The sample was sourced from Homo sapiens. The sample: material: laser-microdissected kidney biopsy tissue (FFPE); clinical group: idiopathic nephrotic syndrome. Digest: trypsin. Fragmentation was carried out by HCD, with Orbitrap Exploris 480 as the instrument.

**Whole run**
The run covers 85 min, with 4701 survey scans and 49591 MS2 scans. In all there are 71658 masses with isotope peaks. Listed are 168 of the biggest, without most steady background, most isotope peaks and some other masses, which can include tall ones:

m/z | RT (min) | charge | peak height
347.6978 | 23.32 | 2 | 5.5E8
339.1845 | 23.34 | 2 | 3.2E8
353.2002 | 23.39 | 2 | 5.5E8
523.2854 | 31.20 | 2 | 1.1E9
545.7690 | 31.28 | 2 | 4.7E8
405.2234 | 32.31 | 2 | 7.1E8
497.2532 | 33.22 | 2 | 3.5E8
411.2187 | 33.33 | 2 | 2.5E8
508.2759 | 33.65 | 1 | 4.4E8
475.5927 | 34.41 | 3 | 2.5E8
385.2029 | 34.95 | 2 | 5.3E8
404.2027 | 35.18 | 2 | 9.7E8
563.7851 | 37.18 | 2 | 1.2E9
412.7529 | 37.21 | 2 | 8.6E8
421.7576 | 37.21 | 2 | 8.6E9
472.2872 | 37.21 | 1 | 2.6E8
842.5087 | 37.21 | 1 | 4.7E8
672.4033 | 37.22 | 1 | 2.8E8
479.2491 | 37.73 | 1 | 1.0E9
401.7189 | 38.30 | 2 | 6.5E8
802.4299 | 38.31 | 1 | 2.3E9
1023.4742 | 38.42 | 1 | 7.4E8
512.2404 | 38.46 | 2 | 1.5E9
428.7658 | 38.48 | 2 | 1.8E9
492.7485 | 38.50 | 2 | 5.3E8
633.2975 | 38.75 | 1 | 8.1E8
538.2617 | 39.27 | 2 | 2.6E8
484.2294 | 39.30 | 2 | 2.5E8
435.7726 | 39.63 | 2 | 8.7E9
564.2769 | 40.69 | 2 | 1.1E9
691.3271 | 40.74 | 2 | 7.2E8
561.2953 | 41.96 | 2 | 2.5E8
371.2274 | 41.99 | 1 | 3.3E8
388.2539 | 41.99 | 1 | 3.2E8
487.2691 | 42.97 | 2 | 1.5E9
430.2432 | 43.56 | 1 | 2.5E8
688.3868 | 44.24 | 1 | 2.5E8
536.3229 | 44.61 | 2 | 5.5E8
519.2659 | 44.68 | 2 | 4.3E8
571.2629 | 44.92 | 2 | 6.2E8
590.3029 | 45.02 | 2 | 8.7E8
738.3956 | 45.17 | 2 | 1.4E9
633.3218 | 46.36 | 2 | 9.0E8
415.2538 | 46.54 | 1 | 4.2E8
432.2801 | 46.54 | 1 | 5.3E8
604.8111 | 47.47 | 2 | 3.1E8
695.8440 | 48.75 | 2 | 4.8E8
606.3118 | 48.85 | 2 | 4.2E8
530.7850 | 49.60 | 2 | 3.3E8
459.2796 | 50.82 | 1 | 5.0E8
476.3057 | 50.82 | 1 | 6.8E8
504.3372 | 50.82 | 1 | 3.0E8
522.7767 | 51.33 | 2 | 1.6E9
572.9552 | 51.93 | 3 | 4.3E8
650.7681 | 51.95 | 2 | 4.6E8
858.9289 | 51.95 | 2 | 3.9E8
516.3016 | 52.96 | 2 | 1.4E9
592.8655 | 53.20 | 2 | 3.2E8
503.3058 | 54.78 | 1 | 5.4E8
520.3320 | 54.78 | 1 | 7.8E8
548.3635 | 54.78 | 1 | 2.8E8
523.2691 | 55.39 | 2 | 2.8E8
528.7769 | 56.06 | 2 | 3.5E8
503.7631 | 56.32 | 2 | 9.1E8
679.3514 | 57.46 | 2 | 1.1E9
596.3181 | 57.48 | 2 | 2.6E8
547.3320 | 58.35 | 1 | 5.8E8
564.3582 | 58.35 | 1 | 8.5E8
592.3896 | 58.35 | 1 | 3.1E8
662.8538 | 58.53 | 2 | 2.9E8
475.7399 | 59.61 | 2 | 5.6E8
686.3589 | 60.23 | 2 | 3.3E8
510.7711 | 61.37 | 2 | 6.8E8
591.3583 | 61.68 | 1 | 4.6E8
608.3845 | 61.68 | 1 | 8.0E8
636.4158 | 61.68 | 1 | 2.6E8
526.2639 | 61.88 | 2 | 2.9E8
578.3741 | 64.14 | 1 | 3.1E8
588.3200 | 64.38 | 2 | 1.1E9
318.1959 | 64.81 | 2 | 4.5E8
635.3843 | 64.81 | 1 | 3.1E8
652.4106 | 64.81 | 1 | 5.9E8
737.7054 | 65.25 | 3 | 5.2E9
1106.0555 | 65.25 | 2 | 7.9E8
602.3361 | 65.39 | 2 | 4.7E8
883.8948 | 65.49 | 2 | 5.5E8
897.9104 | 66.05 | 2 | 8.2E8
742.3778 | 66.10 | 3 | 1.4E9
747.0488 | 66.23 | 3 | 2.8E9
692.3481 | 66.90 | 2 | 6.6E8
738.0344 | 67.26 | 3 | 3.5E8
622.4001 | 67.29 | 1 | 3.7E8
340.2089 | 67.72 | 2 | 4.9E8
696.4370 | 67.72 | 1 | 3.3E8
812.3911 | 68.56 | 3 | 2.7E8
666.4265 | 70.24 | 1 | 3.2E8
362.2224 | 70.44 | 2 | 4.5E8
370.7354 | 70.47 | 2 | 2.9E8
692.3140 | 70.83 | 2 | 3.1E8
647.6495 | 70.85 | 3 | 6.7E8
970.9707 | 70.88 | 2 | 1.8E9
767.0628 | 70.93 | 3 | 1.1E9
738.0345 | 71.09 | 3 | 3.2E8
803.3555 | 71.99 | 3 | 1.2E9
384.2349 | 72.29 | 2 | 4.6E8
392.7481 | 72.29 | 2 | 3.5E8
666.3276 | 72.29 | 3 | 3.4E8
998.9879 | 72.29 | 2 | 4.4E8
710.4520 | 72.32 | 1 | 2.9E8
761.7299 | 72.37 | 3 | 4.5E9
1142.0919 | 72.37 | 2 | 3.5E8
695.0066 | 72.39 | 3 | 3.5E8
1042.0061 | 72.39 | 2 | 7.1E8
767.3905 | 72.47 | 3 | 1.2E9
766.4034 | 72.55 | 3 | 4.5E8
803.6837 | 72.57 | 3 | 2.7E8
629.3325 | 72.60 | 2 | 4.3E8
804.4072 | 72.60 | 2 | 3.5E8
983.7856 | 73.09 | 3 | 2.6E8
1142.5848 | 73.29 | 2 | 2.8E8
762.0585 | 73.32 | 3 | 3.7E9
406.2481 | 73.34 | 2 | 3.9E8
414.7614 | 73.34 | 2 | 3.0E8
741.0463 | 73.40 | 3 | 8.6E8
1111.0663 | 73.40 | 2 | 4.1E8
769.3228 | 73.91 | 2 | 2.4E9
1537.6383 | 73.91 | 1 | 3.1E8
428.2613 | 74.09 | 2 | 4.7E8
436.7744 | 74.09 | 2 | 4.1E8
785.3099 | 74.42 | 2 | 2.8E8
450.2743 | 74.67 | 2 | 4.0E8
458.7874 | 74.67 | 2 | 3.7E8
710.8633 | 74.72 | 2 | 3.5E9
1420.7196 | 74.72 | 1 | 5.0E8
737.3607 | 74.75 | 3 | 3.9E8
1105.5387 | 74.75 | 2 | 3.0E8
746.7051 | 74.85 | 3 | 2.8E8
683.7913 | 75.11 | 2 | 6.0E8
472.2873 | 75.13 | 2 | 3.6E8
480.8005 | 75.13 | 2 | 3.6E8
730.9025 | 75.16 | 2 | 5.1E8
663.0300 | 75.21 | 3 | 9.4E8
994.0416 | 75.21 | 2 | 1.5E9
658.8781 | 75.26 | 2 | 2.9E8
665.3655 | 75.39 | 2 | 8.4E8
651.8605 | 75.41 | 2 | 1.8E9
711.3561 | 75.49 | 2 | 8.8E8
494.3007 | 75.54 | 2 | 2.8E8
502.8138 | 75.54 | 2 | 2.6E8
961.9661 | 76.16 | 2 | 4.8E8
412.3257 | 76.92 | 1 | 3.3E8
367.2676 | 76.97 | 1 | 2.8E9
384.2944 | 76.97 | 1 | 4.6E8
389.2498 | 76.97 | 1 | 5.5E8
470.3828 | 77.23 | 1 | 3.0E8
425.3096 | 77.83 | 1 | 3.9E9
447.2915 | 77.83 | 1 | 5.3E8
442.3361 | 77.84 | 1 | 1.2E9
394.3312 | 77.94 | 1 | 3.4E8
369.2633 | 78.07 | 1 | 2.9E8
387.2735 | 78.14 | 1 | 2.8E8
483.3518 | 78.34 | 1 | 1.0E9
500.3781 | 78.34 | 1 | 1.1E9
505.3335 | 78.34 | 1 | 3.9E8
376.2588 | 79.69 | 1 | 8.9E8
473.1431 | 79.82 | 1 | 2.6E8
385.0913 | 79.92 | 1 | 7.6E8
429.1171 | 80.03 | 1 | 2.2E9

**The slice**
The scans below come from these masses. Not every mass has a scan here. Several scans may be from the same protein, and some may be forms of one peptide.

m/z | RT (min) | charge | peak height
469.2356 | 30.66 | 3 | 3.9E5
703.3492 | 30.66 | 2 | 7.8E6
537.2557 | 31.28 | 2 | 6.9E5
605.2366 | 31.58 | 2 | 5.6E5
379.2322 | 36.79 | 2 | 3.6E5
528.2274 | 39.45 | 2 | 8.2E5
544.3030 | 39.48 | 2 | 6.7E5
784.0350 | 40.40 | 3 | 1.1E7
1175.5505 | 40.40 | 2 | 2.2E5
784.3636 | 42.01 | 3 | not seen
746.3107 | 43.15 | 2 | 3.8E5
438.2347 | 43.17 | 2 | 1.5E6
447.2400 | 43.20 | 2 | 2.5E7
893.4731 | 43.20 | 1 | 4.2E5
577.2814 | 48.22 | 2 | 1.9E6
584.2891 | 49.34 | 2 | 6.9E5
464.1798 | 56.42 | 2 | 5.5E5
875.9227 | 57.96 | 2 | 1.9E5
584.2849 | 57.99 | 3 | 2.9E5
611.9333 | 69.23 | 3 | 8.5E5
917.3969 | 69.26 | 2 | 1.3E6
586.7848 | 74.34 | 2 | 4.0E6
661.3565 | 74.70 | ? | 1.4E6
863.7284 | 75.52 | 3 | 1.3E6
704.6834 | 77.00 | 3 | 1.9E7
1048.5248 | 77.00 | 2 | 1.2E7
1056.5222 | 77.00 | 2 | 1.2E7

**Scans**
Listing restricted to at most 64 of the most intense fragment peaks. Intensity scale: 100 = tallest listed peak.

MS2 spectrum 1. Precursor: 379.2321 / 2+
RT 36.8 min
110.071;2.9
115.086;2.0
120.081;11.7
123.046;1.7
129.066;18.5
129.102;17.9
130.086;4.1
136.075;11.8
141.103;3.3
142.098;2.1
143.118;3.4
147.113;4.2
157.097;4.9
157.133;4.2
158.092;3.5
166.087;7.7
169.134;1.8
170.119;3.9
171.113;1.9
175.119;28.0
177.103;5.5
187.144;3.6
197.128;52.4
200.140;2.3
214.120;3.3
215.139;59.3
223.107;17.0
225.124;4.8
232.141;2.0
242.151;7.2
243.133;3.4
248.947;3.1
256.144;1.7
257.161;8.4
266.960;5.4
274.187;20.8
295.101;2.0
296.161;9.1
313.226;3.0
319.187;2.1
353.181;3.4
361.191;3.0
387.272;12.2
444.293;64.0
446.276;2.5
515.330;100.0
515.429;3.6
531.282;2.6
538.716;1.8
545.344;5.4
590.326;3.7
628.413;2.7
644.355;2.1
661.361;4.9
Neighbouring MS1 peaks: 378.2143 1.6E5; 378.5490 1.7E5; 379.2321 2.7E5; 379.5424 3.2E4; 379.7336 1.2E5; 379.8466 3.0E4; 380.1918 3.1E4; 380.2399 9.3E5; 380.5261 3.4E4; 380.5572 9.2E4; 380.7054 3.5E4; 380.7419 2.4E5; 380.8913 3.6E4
Peak labels: y1 = 175.119, y2 = 274.187, y3 = 387.272, y4 = 444.293, y5 = 515.330, y6 = 628.413, b2 = 243.133, y1-NH3 = 158.092, y2-NH3 = 257.161, b2-H2O = 225.124, b3-H2O = 296.161, b4-H2O = 353.181, a2 = 215.139, int AG = 129.066, int GL-CO = 143.118, int GL = 171.113, int IAG = 242.151
Proposed sequence: EIAGLVR [almost certain]

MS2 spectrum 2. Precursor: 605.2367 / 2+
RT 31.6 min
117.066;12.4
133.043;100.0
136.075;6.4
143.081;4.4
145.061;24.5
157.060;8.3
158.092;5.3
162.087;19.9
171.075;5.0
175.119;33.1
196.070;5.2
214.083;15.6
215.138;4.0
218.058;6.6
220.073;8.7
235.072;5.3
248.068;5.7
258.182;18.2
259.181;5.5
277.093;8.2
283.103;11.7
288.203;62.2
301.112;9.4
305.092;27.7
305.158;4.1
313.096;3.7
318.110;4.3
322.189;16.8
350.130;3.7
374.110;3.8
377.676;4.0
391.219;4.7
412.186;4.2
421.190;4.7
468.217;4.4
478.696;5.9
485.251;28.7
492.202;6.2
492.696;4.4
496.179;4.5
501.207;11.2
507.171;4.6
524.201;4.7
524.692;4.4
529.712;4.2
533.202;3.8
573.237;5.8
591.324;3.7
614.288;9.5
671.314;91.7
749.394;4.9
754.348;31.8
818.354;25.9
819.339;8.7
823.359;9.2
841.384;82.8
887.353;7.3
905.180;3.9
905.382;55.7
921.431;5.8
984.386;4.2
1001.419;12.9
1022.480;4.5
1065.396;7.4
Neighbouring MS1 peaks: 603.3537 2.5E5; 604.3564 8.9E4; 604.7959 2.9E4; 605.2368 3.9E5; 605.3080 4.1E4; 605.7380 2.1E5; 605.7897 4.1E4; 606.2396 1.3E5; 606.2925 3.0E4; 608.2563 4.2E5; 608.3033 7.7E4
Peak labels: y1 = 175.119, y2 = 322.189, y3 = 485.251, y4 = 614.288, y5 = 671.314, y6 = 818.354, y7 = 905.382, b2 = 145.061, b3 = 305.092, y1-NH3 = 158.092, y2-NH3 = 305.158, y6-CH4SO = 754.348, y7-CH4SO = 841.384, y8-CH4SO = 1001.419, y8-H2O++ = 524.201, y8-NH3++ = 524.692, b4-H2O = 374.110, a2 = 117.066, a3 = 277.093, prec-CH4SO++ = 573.237, int GC(cam) = 218.058, int C(cam)S-CO = 220.073, int C(cam)S = 248.068, imm. C(cam) = 133.043, imm. Y = 136.075
Proposed sequence: SGC(cam)SM(ox)GEYFR [almost certain]

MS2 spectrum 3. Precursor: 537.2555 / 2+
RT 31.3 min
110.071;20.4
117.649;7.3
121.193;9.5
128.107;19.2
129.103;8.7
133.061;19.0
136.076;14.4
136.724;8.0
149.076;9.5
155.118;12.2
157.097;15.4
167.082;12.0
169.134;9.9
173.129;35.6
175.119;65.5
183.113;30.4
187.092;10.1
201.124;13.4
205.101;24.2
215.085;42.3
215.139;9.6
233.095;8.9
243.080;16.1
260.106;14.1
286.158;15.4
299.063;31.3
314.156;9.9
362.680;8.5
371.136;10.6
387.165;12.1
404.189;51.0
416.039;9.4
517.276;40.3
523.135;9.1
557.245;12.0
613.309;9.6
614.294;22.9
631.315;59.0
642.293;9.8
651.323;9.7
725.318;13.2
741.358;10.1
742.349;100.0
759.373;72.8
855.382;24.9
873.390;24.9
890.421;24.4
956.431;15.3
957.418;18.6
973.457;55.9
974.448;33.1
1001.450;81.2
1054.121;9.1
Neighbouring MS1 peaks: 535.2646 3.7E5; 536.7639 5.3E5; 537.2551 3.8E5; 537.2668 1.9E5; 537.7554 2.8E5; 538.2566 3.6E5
Peak labels: y1 = 175.119, y3 = 404.189, y4 = 517.276, y5 = 631.315, y6 = 742.349, y7 = 873.390, y8 = 974.448, b2 = 201.124, b5 = 557.245, y3-NH3 = 387.165, y5-H2O = 613.309, y5-NH3 = 614.294, y6-NH3 = 725.318, y7-H2O = 855.382, y8-H2O = 956.431, y8-NH3 = 957.418, b2-H2O = 183.113, b3-H2O = 314.156, a2 = 173.129, int TM-CO = 205.101, int MQ(-nh3)-CO = 215.085, int TM = 233.095, int MQ(-nh3) = 243.080
Proposed sequence: VTMQ(-nh3)NLNDR [more likely than not]; else VTMQN(-nh3)LNDR [less likely]
The site of the modification is ambiguous.

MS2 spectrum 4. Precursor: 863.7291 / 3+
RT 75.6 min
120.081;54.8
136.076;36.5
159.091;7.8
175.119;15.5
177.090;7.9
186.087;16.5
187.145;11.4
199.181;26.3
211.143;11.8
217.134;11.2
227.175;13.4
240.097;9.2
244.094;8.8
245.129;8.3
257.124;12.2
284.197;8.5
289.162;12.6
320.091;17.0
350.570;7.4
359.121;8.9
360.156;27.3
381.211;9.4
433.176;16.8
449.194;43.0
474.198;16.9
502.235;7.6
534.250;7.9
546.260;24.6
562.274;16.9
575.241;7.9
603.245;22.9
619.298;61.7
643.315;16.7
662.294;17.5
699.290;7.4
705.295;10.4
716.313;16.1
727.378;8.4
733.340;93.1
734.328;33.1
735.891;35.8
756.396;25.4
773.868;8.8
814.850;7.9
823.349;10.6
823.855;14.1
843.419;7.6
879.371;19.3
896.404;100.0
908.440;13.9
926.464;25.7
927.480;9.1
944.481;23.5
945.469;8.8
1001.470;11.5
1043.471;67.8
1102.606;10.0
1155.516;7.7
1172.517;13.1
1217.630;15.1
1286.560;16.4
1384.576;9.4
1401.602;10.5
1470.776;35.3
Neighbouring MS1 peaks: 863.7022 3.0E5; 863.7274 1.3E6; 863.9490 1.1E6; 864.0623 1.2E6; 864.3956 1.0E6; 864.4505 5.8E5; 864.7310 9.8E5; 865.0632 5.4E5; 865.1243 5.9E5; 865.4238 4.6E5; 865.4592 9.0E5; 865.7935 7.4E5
Peak labels: y1 = 175.119, y2 = 289.162, y3 = 449.194, y4 = 562.274, y5 = 619.298, y6 = 733.340, y7 = 896.404, y8 = 1043.471, y9 = 1172.517, y10 = 1286.560, y13++ = 823.349, b2 = 227.175, b3 = 284.197, b5 = 546.260, b6 = 643.315, b7 = 756.396, b8 = 843.419, b9 = 944.481, y6-NH3 = 716.313, y7-NH3 = 879.371, y13-NH3++ = 814.850, b9-H2O = 926.464, a2 = 199.181, int PL = 211.143, int PF-CO = 217.134, int NE = 244.094, int PF = 245.129, int GM(ox)D = 320.091, int DNE = 359.121, int PFD = 360.156, int LGM(ox)D = 433.176, int PFDN = 474.198, imm. F = 120.081, imm. Y = 136.076, y13++ M+1 = 823.855
Proposed sequence: ILGM(ox)DPLSTPFDNEFYNGLC(cam)NR [highly likely]

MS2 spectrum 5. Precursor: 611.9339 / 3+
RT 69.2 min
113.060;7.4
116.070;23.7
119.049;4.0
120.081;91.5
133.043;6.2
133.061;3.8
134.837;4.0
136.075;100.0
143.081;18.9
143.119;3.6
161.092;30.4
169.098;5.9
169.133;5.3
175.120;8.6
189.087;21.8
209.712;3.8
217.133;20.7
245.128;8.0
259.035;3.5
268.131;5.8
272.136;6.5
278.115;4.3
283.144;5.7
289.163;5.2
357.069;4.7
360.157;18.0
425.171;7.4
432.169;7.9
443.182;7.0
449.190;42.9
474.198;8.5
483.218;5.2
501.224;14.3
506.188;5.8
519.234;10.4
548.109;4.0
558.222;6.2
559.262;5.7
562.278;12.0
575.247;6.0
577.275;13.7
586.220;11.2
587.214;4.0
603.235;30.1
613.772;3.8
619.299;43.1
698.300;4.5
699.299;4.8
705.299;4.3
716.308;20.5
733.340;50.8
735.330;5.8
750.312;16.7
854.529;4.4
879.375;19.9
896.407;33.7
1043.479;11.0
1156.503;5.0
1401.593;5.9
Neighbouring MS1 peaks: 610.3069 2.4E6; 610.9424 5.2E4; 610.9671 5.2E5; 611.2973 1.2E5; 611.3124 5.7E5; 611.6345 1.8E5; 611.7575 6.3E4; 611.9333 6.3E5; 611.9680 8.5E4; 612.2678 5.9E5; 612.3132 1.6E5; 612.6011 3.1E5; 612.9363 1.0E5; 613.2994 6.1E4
Compared with scan 4, this peptide measures about 755.39 Da lighter. Recurring here: scan 4's y1, y2, y3, y4, y5, y6, y7 and y8.
Peak labels: y1 = 175.120, y2 = 289.163, y3 = 449.190, y4 = 562.278, y5 = 619.299, y6 = 733.340, y7 = 896.407, y8 = 1043.479, y11 = 1401.593, b2 = 189.087, y2-NH3 = 272.136, y3-NH3 = 432.169, y6-NH3 = 716.308, y7-NH3 = 879.375, b3-H2O = 268.131, a2 = 161.092, int PF-CO = 217.133, int PF = 245.128, int YN = 278.115, int PFD = 360.157, int PFDN = 474.198, int FDNE = 506.188, int PFDNEF = 750.312, imm. F = 120.081, imm. C(cam) = 133.043, imm. Y = 136.075
Proposed sequence: STPFDNEFYNGLC(cam)NR [almost certain]

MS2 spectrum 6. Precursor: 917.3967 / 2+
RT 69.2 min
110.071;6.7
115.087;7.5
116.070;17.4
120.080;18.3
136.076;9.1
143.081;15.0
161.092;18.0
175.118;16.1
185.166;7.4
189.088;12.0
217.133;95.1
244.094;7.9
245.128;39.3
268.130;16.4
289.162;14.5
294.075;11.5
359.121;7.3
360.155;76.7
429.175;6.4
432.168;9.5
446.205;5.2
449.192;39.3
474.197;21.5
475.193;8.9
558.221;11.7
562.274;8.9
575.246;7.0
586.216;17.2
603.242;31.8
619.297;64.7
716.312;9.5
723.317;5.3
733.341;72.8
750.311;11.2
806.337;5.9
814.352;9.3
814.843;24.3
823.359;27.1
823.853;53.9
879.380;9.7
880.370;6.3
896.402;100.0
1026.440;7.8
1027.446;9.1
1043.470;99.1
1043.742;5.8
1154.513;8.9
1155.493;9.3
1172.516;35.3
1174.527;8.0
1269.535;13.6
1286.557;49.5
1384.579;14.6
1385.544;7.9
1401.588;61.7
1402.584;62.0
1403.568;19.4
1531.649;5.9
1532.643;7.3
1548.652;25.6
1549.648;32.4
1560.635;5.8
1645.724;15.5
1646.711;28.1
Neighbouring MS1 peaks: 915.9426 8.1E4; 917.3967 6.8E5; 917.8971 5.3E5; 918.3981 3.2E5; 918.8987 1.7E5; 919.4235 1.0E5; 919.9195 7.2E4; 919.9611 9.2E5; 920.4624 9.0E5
Same neutral mass as scan 5, in a different charge state and at about the same time. The peaks in common include scan 5's y2, y3, y4, y5, y6, y7, y8 and y11.
Peak labels: y1 = 175.118, y2 = 289.162, y3 = 449.192, y4 = 562.274, y5 = 619.297, y6 = 733.341, y7 = 896.402, y8 = 1043.470, y9 = 1172.516, y10 = 1286.557, y11 = 1401.588, y12 = 1548.652, y13 = 1645.724, y13++ = 823.359, b2 = 189.088, y3-NH3 = 432.168, y6-NH3 = 716.312, y7-NH3 = 879.380, y8-NH3 = 1026.440, y9-H2O = 1154.513, y9-NH3 = 1155.493, y10-NH3 = 1269.535, y13-H2O++ = 814.352, y13-NH3++ = 814.843, b3-H2O = 268.130, a2 = 161.092, int PF-CO = 217.133, int NE = 244.094, int PF = 245.128, int DNE = 359.121, int PFD = 360.155, int PFDN = 474.197, int PFDNE = 603.242, int PFDNEF = 750.311, imm. F = 120.080, imm. Y = 136.076, y8-NH3 M+1 = 1027.446, y11 M+1 = 1402.584, y12 M+1 = 1549.648
Proposed sequence: STPFDNEFYNGLC(cam)NR [almost certain]

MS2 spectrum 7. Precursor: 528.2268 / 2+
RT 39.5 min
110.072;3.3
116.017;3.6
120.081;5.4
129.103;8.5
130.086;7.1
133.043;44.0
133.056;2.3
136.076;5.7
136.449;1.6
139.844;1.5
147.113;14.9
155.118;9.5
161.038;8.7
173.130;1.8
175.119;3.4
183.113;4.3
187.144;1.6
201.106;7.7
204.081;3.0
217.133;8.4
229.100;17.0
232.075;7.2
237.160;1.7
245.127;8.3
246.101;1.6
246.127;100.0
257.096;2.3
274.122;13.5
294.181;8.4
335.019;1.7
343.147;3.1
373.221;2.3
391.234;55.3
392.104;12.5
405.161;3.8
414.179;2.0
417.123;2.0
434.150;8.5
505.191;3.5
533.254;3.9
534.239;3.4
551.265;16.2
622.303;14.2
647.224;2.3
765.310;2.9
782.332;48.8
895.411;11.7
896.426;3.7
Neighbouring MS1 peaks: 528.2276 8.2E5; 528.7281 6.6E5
Peak labels: y1 = 147.113, y2 = 294.181, y3 = 391.234, y4 = 551.265, y5 = 622.303, y6 = 782.332, y7 = 895.411, b2 = 274.122, b3 = 434.150, b4 = 505.191, y1-H2O = 129.103, y1-NH3 = 130.086, y3-H2O = 373.221, y4-H2O = 533.254, y4-NH3 = 534.239, y6-NH3 = 765.310, a1 = 133.043, a2 = 246.127, int C(cam)A-CO = 204.081, int PF-CO = 217.133, int C(cam)A = 232.075, int PF = 245.127, int C(cam)AC(cam) = 392.104, int C(cam)PF = 405.161, imm. F = 120.081
Proposed sequence: C(cam)LC(cam)AC(cam)PFK [almost certain]

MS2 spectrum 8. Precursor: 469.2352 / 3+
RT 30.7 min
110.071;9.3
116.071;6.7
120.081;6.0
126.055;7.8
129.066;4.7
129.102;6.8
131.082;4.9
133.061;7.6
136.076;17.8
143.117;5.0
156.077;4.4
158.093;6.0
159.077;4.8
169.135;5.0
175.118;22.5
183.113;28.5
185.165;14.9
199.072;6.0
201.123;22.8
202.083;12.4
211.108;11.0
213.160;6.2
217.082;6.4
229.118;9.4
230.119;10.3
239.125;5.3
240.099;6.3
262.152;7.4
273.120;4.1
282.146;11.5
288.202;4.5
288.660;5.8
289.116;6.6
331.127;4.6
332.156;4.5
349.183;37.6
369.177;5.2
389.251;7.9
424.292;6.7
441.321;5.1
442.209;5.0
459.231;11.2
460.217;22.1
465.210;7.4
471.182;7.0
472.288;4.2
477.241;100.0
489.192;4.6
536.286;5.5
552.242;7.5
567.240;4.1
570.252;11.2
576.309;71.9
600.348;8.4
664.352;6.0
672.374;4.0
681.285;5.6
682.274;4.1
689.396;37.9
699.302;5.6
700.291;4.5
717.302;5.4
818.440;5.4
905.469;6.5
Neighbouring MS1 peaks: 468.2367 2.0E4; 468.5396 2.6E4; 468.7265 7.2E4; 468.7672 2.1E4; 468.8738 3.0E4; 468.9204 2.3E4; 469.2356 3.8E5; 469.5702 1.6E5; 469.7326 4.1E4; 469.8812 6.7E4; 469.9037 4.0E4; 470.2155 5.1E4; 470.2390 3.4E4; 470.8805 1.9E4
Peak labels: y1 = 175.118, y2 = 262.152, y3 = 349.183, y4 = 477.241, y4++ = 239.125, y5 = 576.309, y5++ = 288.660, y6 = 689.396, y7 = 818.440, y8 = 905.469, b2 = 229.118, b7 = 717.302, y1-NH3 = 158.093, y3-NH3 = 332.156, y4-H2O = 459.231, y4-NH3 = 460.217, y4-H2O++ = 230.119, y6-NH3 = 672.374, b2-H2O = 211.108, b3-H2O = 282.146, b4-H2O = 369.177, b6-H2O = 570.252, b7-H2O = 699.302, a2 = 201.123, int AS-CO = 131.082, int AS = 159.077, int LV-CO = 185.165, int SE-H2O = 199.072, int SN = 202.083, int LV = 213.160, int SE = 217.082, int ASN = 273.120, int SNS = 289.116, int NSE = 331.127
Proposed sequence: EVASNSELVQSSR [almost certain]

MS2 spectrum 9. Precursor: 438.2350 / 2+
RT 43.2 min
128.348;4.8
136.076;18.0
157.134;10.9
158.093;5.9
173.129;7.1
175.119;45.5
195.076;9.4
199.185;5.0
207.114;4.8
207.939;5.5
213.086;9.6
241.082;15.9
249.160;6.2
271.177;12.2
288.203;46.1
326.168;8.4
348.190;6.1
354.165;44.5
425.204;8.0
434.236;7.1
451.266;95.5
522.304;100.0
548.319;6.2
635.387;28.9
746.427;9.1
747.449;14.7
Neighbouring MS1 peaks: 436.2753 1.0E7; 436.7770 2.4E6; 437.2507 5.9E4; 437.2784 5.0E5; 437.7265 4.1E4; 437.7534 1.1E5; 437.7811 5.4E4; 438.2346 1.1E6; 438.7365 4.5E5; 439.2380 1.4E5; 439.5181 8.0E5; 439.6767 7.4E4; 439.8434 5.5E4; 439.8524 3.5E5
Peak labels: y1 = 175.119, y2 = 288.203, y3 = 451.266, y4 = 522.304, y5 = 635.387, y6 = 746.427, b2 = 241.082, b3 = 354.165, b4 = 425.204, y1-NH3 = 158.093, y2-NH3 = 271.177, y3-NH3 = 434.236, a2 = 213.086, a3 = 326.168, int LAY = 348.190, imm. Y = 136.076
Proposed sequence: EE(-h2o)LAYLR [about even]; else E(-h2o)ELAYLR [less likely]
The site of the modification is ambiguous.

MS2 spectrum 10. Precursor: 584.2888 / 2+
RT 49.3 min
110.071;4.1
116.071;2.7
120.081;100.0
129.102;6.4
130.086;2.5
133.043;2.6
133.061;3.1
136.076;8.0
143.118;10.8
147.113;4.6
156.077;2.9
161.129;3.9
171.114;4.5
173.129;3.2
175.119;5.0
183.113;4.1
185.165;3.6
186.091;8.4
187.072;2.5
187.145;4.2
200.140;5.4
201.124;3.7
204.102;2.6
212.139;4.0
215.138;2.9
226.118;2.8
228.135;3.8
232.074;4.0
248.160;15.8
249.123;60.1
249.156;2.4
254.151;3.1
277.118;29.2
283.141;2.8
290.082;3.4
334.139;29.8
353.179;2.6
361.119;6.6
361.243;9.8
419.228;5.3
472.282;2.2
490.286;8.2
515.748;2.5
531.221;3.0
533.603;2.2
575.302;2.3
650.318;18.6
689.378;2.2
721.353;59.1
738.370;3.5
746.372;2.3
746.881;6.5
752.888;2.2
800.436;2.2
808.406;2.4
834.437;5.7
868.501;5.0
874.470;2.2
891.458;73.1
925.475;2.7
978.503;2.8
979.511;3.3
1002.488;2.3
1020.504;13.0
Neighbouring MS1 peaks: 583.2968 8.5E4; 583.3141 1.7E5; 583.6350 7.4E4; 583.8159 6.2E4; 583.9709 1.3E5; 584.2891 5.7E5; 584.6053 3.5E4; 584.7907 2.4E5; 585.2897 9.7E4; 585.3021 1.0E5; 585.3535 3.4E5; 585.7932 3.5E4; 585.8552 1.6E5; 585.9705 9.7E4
Peak labels: no ion series assigned
Proposed sequence: none found

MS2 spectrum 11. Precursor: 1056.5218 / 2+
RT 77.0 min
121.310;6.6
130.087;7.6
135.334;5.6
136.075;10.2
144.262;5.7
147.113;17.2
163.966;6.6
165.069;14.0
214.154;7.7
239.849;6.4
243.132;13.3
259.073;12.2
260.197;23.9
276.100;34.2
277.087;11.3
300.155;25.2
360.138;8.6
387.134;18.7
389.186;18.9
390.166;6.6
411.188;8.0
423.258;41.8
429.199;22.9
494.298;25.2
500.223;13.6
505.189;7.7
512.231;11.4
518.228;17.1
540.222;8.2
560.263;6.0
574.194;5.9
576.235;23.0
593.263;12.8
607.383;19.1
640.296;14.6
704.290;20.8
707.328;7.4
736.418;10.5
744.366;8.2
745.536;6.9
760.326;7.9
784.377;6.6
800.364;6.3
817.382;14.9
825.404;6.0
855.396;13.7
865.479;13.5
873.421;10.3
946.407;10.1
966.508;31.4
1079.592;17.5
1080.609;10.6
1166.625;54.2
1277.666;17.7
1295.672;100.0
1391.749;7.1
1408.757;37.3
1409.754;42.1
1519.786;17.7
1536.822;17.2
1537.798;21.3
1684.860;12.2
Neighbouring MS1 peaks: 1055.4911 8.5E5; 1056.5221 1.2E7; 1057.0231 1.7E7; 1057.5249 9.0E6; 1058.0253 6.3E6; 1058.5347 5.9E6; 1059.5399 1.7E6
Peak labels: y1 = 147.113, y2 = 260.197, y3 = 423.258, y4 = 494.298, y5 = 607.383, y6 = 736.418, y7 = 865.479, y8 = 966.508, y9 = 1079.592, y10 = 1166.625, y11 = 1295.672, y12 = 1408.757, y13 = 1536.822, b3 = 300.155, b4 = 429.199, b5 = 576.235, b6 = 704.290, b7 = 817.382, b8 = 946.407, y1-NH3 = 130.087, y11-H2O = 1277.666, y12-NH3 = 1391.749, y13-NH3 = 1519.786, b4-H2O = 411.188, b5-CH4SO = 512.231, b6-CH4SO = 640.296, b7-NH3 = 800.364, int LE = 243.132, int EM(ox)-H2O = 259.073, int M(ox)Q = 276.100, int EM(ox) = 277.087, int TEE = 360.138, int M(ox)QI = 389.186, int LEM(ox) = 390.166, int LEM(ox)Q = 518.228, imm. Y = 136.075, y12 M+1 = 1409.754
Proposed sequence: ADLEM(ox)QIESLTEELAYLK [almost certain]

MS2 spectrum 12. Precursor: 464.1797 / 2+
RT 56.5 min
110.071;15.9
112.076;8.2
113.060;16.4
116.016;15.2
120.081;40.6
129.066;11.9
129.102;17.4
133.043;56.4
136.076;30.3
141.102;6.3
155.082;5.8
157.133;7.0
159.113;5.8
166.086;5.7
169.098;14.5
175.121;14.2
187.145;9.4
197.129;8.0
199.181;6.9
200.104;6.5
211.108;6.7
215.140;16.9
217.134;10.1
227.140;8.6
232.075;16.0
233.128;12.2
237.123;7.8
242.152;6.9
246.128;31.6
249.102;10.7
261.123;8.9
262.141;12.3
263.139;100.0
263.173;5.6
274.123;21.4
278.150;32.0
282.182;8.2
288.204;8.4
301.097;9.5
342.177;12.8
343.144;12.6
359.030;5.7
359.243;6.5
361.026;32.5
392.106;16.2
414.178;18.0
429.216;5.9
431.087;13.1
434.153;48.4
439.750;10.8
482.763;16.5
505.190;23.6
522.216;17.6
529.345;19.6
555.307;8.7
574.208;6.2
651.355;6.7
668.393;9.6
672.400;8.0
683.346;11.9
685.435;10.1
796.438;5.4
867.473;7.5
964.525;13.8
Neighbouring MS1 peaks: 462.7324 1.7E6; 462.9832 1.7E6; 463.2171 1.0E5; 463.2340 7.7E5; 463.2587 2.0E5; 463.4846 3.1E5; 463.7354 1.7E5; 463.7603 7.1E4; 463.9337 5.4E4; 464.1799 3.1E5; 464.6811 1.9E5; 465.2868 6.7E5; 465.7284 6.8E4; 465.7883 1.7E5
Relative to scan 7, the neutral mass is about 128.09 Da lighter. Recurring here: scan 7's b2, b3 and b4. Moved by the same mass: that scan's y2 to 166.086 (y1 here), y3 to 263.139 (y2 here).
Peak labels: y1 = 166.086, y2 = 263.139, b2 = 274.123, b3 = 434.153, b4 = 505.190, a1 = 133.043, a2 = 246.128, int C(cam)AC(cam) = 392.106, imm. F = 120.081
Proposed sequence: C(cam)LC(cam)AC(cam)PF [highly likely]

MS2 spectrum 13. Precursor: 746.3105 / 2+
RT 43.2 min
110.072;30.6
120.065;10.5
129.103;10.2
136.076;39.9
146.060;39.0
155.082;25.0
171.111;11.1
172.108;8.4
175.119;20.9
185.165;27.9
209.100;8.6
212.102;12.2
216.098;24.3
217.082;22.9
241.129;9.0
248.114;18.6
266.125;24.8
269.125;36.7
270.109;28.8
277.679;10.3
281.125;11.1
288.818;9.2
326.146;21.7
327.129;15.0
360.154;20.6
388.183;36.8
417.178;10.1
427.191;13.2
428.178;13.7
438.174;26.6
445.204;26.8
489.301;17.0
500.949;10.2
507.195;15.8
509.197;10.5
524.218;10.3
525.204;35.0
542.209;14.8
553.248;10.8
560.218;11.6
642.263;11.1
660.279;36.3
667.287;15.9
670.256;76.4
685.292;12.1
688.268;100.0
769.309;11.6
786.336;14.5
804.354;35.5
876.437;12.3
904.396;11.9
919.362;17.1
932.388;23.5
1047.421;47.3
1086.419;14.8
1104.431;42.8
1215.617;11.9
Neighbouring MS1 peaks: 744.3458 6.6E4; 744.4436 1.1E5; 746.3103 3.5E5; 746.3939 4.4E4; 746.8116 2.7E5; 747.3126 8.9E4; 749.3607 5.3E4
Peak labels: y1 = 120.065, y4 = 388.183, y5 = 445.204, y8 = 804.354, b3 = 266.125, b5 = 438.174, b6 = 525.204, b7 = 688.268, b9 = 932.388, b10 = 1047.421, b10++ = 524.218, b11 = 1104.431, y2-H2O = 216.098, y2-NH3 = 217.082, y5-H2O = 427.191, y5-NH3 = 428.178, y8-H2O = 786.336, b3-H2O = 248.114, b6-H2O = 507.195, b7-H2O = 670.256, b11-H2O = 1086.419, a7 = 660.279, a9 = 904.396, int GP = 155.082, int GPG = 212.102, int PGN = 269.125, int DGP = 270.109, int GPGN = 326.146, int DGPG = 327.129, int PFD = 360.154, int PFDG = 417.178, imm. H = 110.072, imm. Y = 136.076
Proposed sequence: GAHGDSYPFDGPGNT [almost certain]

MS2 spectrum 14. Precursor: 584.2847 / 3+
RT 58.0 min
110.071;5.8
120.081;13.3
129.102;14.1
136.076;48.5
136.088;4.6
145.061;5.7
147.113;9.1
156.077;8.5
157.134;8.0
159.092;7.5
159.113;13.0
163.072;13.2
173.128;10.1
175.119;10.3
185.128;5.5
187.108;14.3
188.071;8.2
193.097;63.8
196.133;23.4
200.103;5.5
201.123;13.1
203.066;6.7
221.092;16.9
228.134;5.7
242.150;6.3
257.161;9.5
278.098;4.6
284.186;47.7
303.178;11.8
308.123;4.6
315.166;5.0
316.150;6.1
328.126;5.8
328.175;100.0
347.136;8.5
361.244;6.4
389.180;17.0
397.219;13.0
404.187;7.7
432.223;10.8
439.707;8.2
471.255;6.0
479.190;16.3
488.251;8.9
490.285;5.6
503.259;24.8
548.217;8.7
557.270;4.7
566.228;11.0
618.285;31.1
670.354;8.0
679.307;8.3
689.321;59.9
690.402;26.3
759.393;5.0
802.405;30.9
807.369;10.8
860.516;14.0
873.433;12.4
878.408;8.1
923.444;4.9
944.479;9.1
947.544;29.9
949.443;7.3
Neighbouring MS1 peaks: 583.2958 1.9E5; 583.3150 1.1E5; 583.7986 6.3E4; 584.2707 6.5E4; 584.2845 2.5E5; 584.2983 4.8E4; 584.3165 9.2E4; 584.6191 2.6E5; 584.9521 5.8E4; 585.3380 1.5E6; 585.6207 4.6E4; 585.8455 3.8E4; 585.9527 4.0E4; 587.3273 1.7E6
Peak labels: y1 = 175.119, y2 = 303.178, y3 = 432.223, y4 = 503.259, y5 = 618.285, y6 = 689.321, y7 = 802.405, y8 = 873.433, y9 = 944.479, b2 = 257.161, b4 = 479.190, b5 = 566.228, b6 = 679.307, b7 = 807.369, b7++ = 404.187, b8 = 878.408, b8++ = 439.707, b9 = 949.443, b2-H2O++ = 120.081, b5-H2O = 548.217
Proposed sequence: KQC(triox)ASLQAAIADAEQR [highly likely]

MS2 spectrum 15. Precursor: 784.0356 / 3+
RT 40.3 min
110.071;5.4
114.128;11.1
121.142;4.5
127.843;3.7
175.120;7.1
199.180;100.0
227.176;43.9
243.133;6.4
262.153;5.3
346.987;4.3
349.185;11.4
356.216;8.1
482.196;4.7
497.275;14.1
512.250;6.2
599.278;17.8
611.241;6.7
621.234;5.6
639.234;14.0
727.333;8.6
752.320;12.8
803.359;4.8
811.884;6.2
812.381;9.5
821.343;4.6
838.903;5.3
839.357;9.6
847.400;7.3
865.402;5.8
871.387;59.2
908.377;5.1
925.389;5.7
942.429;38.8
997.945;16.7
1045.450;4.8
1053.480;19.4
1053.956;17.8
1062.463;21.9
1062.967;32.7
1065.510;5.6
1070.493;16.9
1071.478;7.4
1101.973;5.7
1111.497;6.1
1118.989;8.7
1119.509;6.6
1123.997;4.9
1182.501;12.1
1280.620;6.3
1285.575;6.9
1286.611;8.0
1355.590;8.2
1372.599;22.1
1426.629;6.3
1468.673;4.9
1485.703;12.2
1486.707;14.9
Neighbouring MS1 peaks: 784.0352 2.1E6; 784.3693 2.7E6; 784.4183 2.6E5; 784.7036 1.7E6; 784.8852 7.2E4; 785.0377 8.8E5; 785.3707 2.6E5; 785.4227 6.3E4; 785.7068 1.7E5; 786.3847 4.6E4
Peak labels: y1 = 175.120, y2 = 262.153, y3 = 349.185, y4 = 512.250, y5 = 599.278, y6 = 727.333, y8 = 871.387, y9 = 942.429, y10 = 1070.493, y12 = 1285.575, y13 = 1372.599, y14 = 1485.703, y15++ = 811.884, y16++ = 847.400, y19++ = 997.945, y20++ = 1062.463, y21++ = 1118.989, b2 = 227.176, b3 = 356.216, b8 = 865.402, b10 = 1065.510, b12 = 1280.620, b16++ = 812.381, y9-NH3 = 925.389, y10-NH3 = 1053.480, y13-NH3 = 1355.590, y14-NH3 = 1468.673, y15-NH3++ = 803.359, y20-NH3++ = 1053.956, a2 = 199.180, int LE = 243.133, imm. H = 110.071, y20++ M+1 = 1062.967, y14 M+1 = 1486.707
Proposed sequence: LLEGEDAHLSSQQASGQSYSSR [almost certain]

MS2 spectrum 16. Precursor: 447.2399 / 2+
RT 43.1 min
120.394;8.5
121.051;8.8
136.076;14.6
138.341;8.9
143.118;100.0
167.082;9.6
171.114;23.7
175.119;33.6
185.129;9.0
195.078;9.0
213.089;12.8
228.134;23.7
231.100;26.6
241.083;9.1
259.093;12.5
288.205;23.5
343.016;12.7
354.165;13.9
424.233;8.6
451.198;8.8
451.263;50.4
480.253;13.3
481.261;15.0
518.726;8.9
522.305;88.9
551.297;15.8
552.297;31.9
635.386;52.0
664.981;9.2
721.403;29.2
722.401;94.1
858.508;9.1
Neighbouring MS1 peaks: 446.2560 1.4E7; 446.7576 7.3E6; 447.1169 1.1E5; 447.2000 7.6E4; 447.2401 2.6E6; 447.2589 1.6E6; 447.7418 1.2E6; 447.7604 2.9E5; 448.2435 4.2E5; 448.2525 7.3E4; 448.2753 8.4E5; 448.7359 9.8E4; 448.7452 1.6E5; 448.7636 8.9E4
Peak labels: y1 = 175.119, y2 = 288.205, y3 = 451.263, y4 = 522.305, y5 = 635.386, b2 = 259.093, b2-H2O = 241.083, b3-H2O = 354.165, a2 = 231.100, int LA = 185.129, imm. Y = 136.076
Proposed sequence: EELAYLR [almost certain]

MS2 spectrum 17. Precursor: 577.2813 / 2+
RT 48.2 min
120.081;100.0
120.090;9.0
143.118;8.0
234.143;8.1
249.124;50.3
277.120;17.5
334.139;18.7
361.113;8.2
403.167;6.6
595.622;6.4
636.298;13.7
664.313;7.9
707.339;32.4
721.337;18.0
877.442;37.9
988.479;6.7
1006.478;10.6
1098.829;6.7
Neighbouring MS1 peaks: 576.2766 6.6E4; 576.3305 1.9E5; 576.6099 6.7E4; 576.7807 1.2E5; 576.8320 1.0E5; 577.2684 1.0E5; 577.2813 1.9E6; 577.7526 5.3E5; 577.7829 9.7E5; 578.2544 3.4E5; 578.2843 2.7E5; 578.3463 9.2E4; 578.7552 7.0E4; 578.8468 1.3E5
Peak labels: y2 = 234.143, y5 = 636.298, y6 = 707.339, y8 = 877.442, y9 = 1006.478, b2 = 277.120, b3 = 334.139, y9-H2O = 988.479, a2 = 249.124, int C(cam)EI = 403.167, imm. F = 120.081
Proposed sequence: FEGIAC(cam)EISK [almost certain]

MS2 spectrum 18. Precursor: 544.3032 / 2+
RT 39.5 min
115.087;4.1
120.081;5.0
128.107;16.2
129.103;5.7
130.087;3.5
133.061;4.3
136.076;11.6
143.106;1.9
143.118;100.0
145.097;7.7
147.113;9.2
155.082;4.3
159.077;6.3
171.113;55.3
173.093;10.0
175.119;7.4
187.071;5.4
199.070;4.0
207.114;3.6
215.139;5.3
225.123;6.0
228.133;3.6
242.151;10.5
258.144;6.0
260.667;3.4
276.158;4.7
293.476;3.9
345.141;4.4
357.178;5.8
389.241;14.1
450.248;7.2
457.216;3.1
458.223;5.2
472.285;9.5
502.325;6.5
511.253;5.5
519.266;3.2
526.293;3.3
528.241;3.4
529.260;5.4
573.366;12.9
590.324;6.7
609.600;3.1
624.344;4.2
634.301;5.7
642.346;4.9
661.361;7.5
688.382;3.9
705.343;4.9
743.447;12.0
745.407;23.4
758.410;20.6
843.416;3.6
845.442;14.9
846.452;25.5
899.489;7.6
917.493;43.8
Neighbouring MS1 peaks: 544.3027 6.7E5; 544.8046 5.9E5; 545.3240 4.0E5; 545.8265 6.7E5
Peak labels: y1 = 147.113, y2 = 276.158, y3 = 389.241, y4 = 502.325, y5 = 573.366, y6 = 688.382, y7 = 745.407, y8 = 846.452, y9 = 917.493, b2 = 171.113, b3 = 242.151, y1-H2O = 129.103, y1-NH3 = 130.087, y2-H2O = 258.144, y9-H2O = 899.489, y9-H2O++ = 450.248, a2 = 143.118, int AT-CO = 145.097, int AT-H2O = 155.082, int TG = 159.077, int AT = 173.093, int DA = 187.071, int ATGD = 345.141, int GDAL = 357.178
Proposed sequence: AVATGDALLEK [almost certain]

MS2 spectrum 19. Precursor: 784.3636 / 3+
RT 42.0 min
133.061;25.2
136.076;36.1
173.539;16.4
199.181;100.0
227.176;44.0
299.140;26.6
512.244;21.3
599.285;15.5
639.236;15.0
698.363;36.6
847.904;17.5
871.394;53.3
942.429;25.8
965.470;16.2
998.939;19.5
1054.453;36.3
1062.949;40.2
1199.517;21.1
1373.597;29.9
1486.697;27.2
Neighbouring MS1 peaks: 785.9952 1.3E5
Peak labels: y4 = 512.244, y5 = 599.285, y8 = 871.394, y9 = 942.429, y11 = 1199.517, y13 = 1373.597, y14 = 1486.697, y16++ = 847.904, y20++ = 1062.949, b2 = 227.176, y20-NH3++ = 1054.453, a2 = 199.181, imm. Y = 136.076
Proposed sequence: LLEGEDAHLSSQ(deam)QASGQSYSSR [about even]; else LLEGEDAHLSSQQ(deam)ASGQSYSSR [about even]
The site of the modification is ambiguous.

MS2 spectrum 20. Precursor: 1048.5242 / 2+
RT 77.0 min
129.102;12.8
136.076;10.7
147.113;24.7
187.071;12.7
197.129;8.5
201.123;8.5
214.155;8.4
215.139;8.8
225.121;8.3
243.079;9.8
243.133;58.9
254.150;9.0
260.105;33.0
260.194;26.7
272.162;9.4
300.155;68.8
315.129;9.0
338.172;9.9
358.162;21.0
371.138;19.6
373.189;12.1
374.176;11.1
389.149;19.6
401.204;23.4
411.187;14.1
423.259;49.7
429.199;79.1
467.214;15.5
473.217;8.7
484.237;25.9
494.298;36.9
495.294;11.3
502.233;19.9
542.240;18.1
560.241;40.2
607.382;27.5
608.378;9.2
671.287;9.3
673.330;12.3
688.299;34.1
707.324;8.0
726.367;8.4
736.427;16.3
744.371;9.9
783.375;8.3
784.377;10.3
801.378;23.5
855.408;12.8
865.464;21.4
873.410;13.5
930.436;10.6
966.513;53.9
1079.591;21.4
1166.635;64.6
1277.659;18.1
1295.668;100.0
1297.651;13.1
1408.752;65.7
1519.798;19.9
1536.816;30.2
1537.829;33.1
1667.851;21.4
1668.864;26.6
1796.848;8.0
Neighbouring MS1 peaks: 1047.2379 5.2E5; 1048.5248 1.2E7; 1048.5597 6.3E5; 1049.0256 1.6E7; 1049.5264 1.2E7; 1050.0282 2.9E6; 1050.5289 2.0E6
Compared with scan 11, the neutral mass is about 16.00 Da lighter. The peaks in common include scan 11's y6, y7, y8, y9, y10, y11, y12 and y13. Shifted by that mass: that scan's b5 to 560.241, b6 to 688.299, b7 to 801.378.
Peak labels: y1 = 147.113, y2 = 260.194, y3 = 423.259, y4 = 494.298, y5 = 607.382, y6 = 736.427, y7 = 865.464, y8 = 966.513, y9 = 1079.591, y10 = 1166.635, y11 = 1295.668, y12 = 1408.752, y13 = 1536.816, y14 = 1667.851, b2 = 187.071, b3 = 300.155, b4 = 429.199, b5 = 560.241, b6 = 688.299, b7 = 801.378, b8 = 930.436, y1-H2O = 129.102, y11-H2O = 1277.659, y13-NH3 = 1519.798, b4-H2O = 411.187, b7-H2O = 783.375, a3 = 272.162, a4 = 401.204, int LT-H2O = 197.129, int SL = 201.123, int LT = 215.139, int LE-H2O = 225.121, int LE = 243.133, int MQ = 260.105, int DLE = 358.162, int EMQ-H2O = 371.138, int MQI = 373.189, int LEM = 374.176, int EMQ = 389.149, int LEMQ = 502.233, imm. Y = 136.076, y13 M+1 = 1537.829, y14 M+1 = 1668.864
Proposed sequence: ADLEMQIESLTEELAYLK [almost certain]

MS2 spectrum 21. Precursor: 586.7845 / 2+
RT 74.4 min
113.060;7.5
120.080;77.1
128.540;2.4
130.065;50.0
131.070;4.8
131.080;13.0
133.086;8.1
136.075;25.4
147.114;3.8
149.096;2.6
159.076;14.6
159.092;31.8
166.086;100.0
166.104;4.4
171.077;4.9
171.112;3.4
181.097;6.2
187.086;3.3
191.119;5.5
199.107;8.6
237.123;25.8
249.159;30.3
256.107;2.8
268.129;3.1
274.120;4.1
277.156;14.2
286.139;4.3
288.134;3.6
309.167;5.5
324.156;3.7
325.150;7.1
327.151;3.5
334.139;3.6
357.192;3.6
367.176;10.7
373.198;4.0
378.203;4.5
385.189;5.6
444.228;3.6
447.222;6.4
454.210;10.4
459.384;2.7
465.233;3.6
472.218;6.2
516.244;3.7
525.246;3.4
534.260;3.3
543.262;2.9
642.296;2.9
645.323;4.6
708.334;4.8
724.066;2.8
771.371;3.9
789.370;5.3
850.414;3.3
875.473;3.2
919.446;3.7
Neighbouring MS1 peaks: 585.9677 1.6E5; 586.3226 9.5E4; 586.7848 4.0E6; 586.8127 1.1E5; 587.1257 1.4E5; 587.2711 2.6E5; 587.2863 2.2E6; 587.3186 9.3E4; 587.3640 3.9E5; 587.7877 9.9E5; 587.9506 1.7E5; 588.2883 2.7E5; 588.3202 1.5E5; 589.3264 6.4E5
Peak labels: y1 = 166.086, y2 = 237.123, y3 = 324.156, y6 = 708.334, b2 = 277.156, b3 = 378.203, b4 = 465.233, b4-H2O = 447.222, b6-H2O = 645.323, a2 = 249.159, int SA-CO = 131.080, int SA = 159.076, int PT-CO = 171.112, int PT-H2O = 181.097, int PT = 199.107, int WS-H2O = 256.107, int TSP-H2O = 268.129, int WS = 274.120, int TSP = 286.139, int TW = 288.134, int PTW-H2O = 367.176, int PTW = 385.189, int SPTW = 472.218, imm. F = 120.080, imm. Y = 136.075, imm. W = 159.092
Proposed sequence: IYTSPTWSAF [almost certain]

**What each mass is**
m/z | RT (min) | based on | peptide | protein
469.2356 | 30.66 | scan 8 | EVASNSELVQSSR | KRT16 (or a close relative), a contaminant
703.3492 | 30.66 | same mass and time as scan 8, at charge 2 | EVASNSELVQSSR | KRT16 (or a close relative), a contaminant
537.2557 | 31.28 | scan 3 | VTMQ(-nh3)NLNDR (uncertain) | KRT10 (or a close relative), a contaminant, if the peptide is right
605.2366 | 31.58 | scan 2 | SGC(cam)SM(ox)GEYFR | ATP5F1A
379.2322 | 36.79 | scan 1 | EIAGLVR | GDPD3
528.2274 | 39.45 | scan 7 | C(cam)LC(cam)AC(cam)PFK | C9
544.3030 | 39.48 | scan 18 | AVATGDALLEK | LGALS3BP
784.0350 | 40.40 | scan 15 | LLEGEDAHLSSQQASGQSYSSR | KRT16 (or a close relative), a contaminant
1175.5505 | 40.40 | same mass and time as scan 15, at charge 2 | LLEGEDAHLSSQQASGQSYSSR | KRT16 (or a close relative), a contaminant
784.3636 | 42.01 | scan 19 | LLEGEDAHLSSQ(deam)QASGQSYSSR (site uncertain) | KRT16 (or a close relative), a contaminant
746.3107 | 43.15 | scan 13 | GAHGDSYPFDGPGNT | MMP7
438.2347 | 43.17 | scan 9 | EE(-h2o)LAYLR (site uncertain) | KRT16 (or a close relative), a contaminant
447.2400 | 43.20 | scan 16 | EELAYLR | KRT16 (or a close relative), a contaminant
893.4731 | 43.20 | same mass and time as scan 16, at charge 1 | EELAYLR | KRT16 (or a close relative), a contaminant
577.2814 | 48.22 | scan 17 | FEGIAC(cam)EISK | C9
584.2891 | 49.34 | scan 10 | unlabelled | -
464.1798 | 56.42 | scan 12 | C(cam)LC(cam)AC(cam)PF | C9
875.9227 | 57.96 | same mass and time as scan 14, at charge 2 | KQC(triox)ASLQAAIADAEQR | KRT6C (or a close relative), a contaminant
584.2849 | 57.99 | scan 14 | KQC(triox)ASLQAAIADAEQR | KRT6C (or a close relative), a contaminant
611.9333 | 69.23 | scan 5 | STPFDNEFYNGLC(cam)NR | C9
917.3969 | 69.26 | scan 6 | STPFDNEFYNGLC(cam)NR | C9
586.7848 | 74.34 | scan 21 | IYTSPTWSAF | LGALS3BP
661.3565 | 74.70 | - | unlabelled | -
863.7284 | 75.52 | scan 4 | ILGM(ox)DPLSTPFDNEFYNGLC(cam)NR | C9
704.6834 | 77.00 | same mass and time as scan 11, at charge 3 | ADLEM(ox)QIESLTEELAYLK | KRT10 (or a close relative), a contaminant
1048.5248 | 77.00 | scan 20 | ADLEMQIESLTEELAYLK | KRT10 (or a close relative), a contaminant
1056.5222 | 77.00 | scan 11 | ADLEM(ox)QIESLTEELAYLK | KRT10 (or a close relative), a contaminant

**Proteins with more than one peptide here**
- Scans 4, 5, 6, 7, 12 and 17: 5 peptides of Complement component C9 (C9, P02748). These scans cover residues 162-183 and 526-543 of its 559 residues.
- Scans 8, 9, 15, 16 and 19: 3 peptides of Keratin, type I cytoskeletal 16 (KRT16, P08779), a common contaminant. These scans cover residues 246-252, 318-330 and 420-441 of its 473 residues. 1 of the peptides could also come from a close relative.
- Scans 18 and 21: 2 peptides of Galectin-3-binding protein (LGALS3BP, Q08380). These scans cover residues 267-277 and 408-417 of its 585 residues.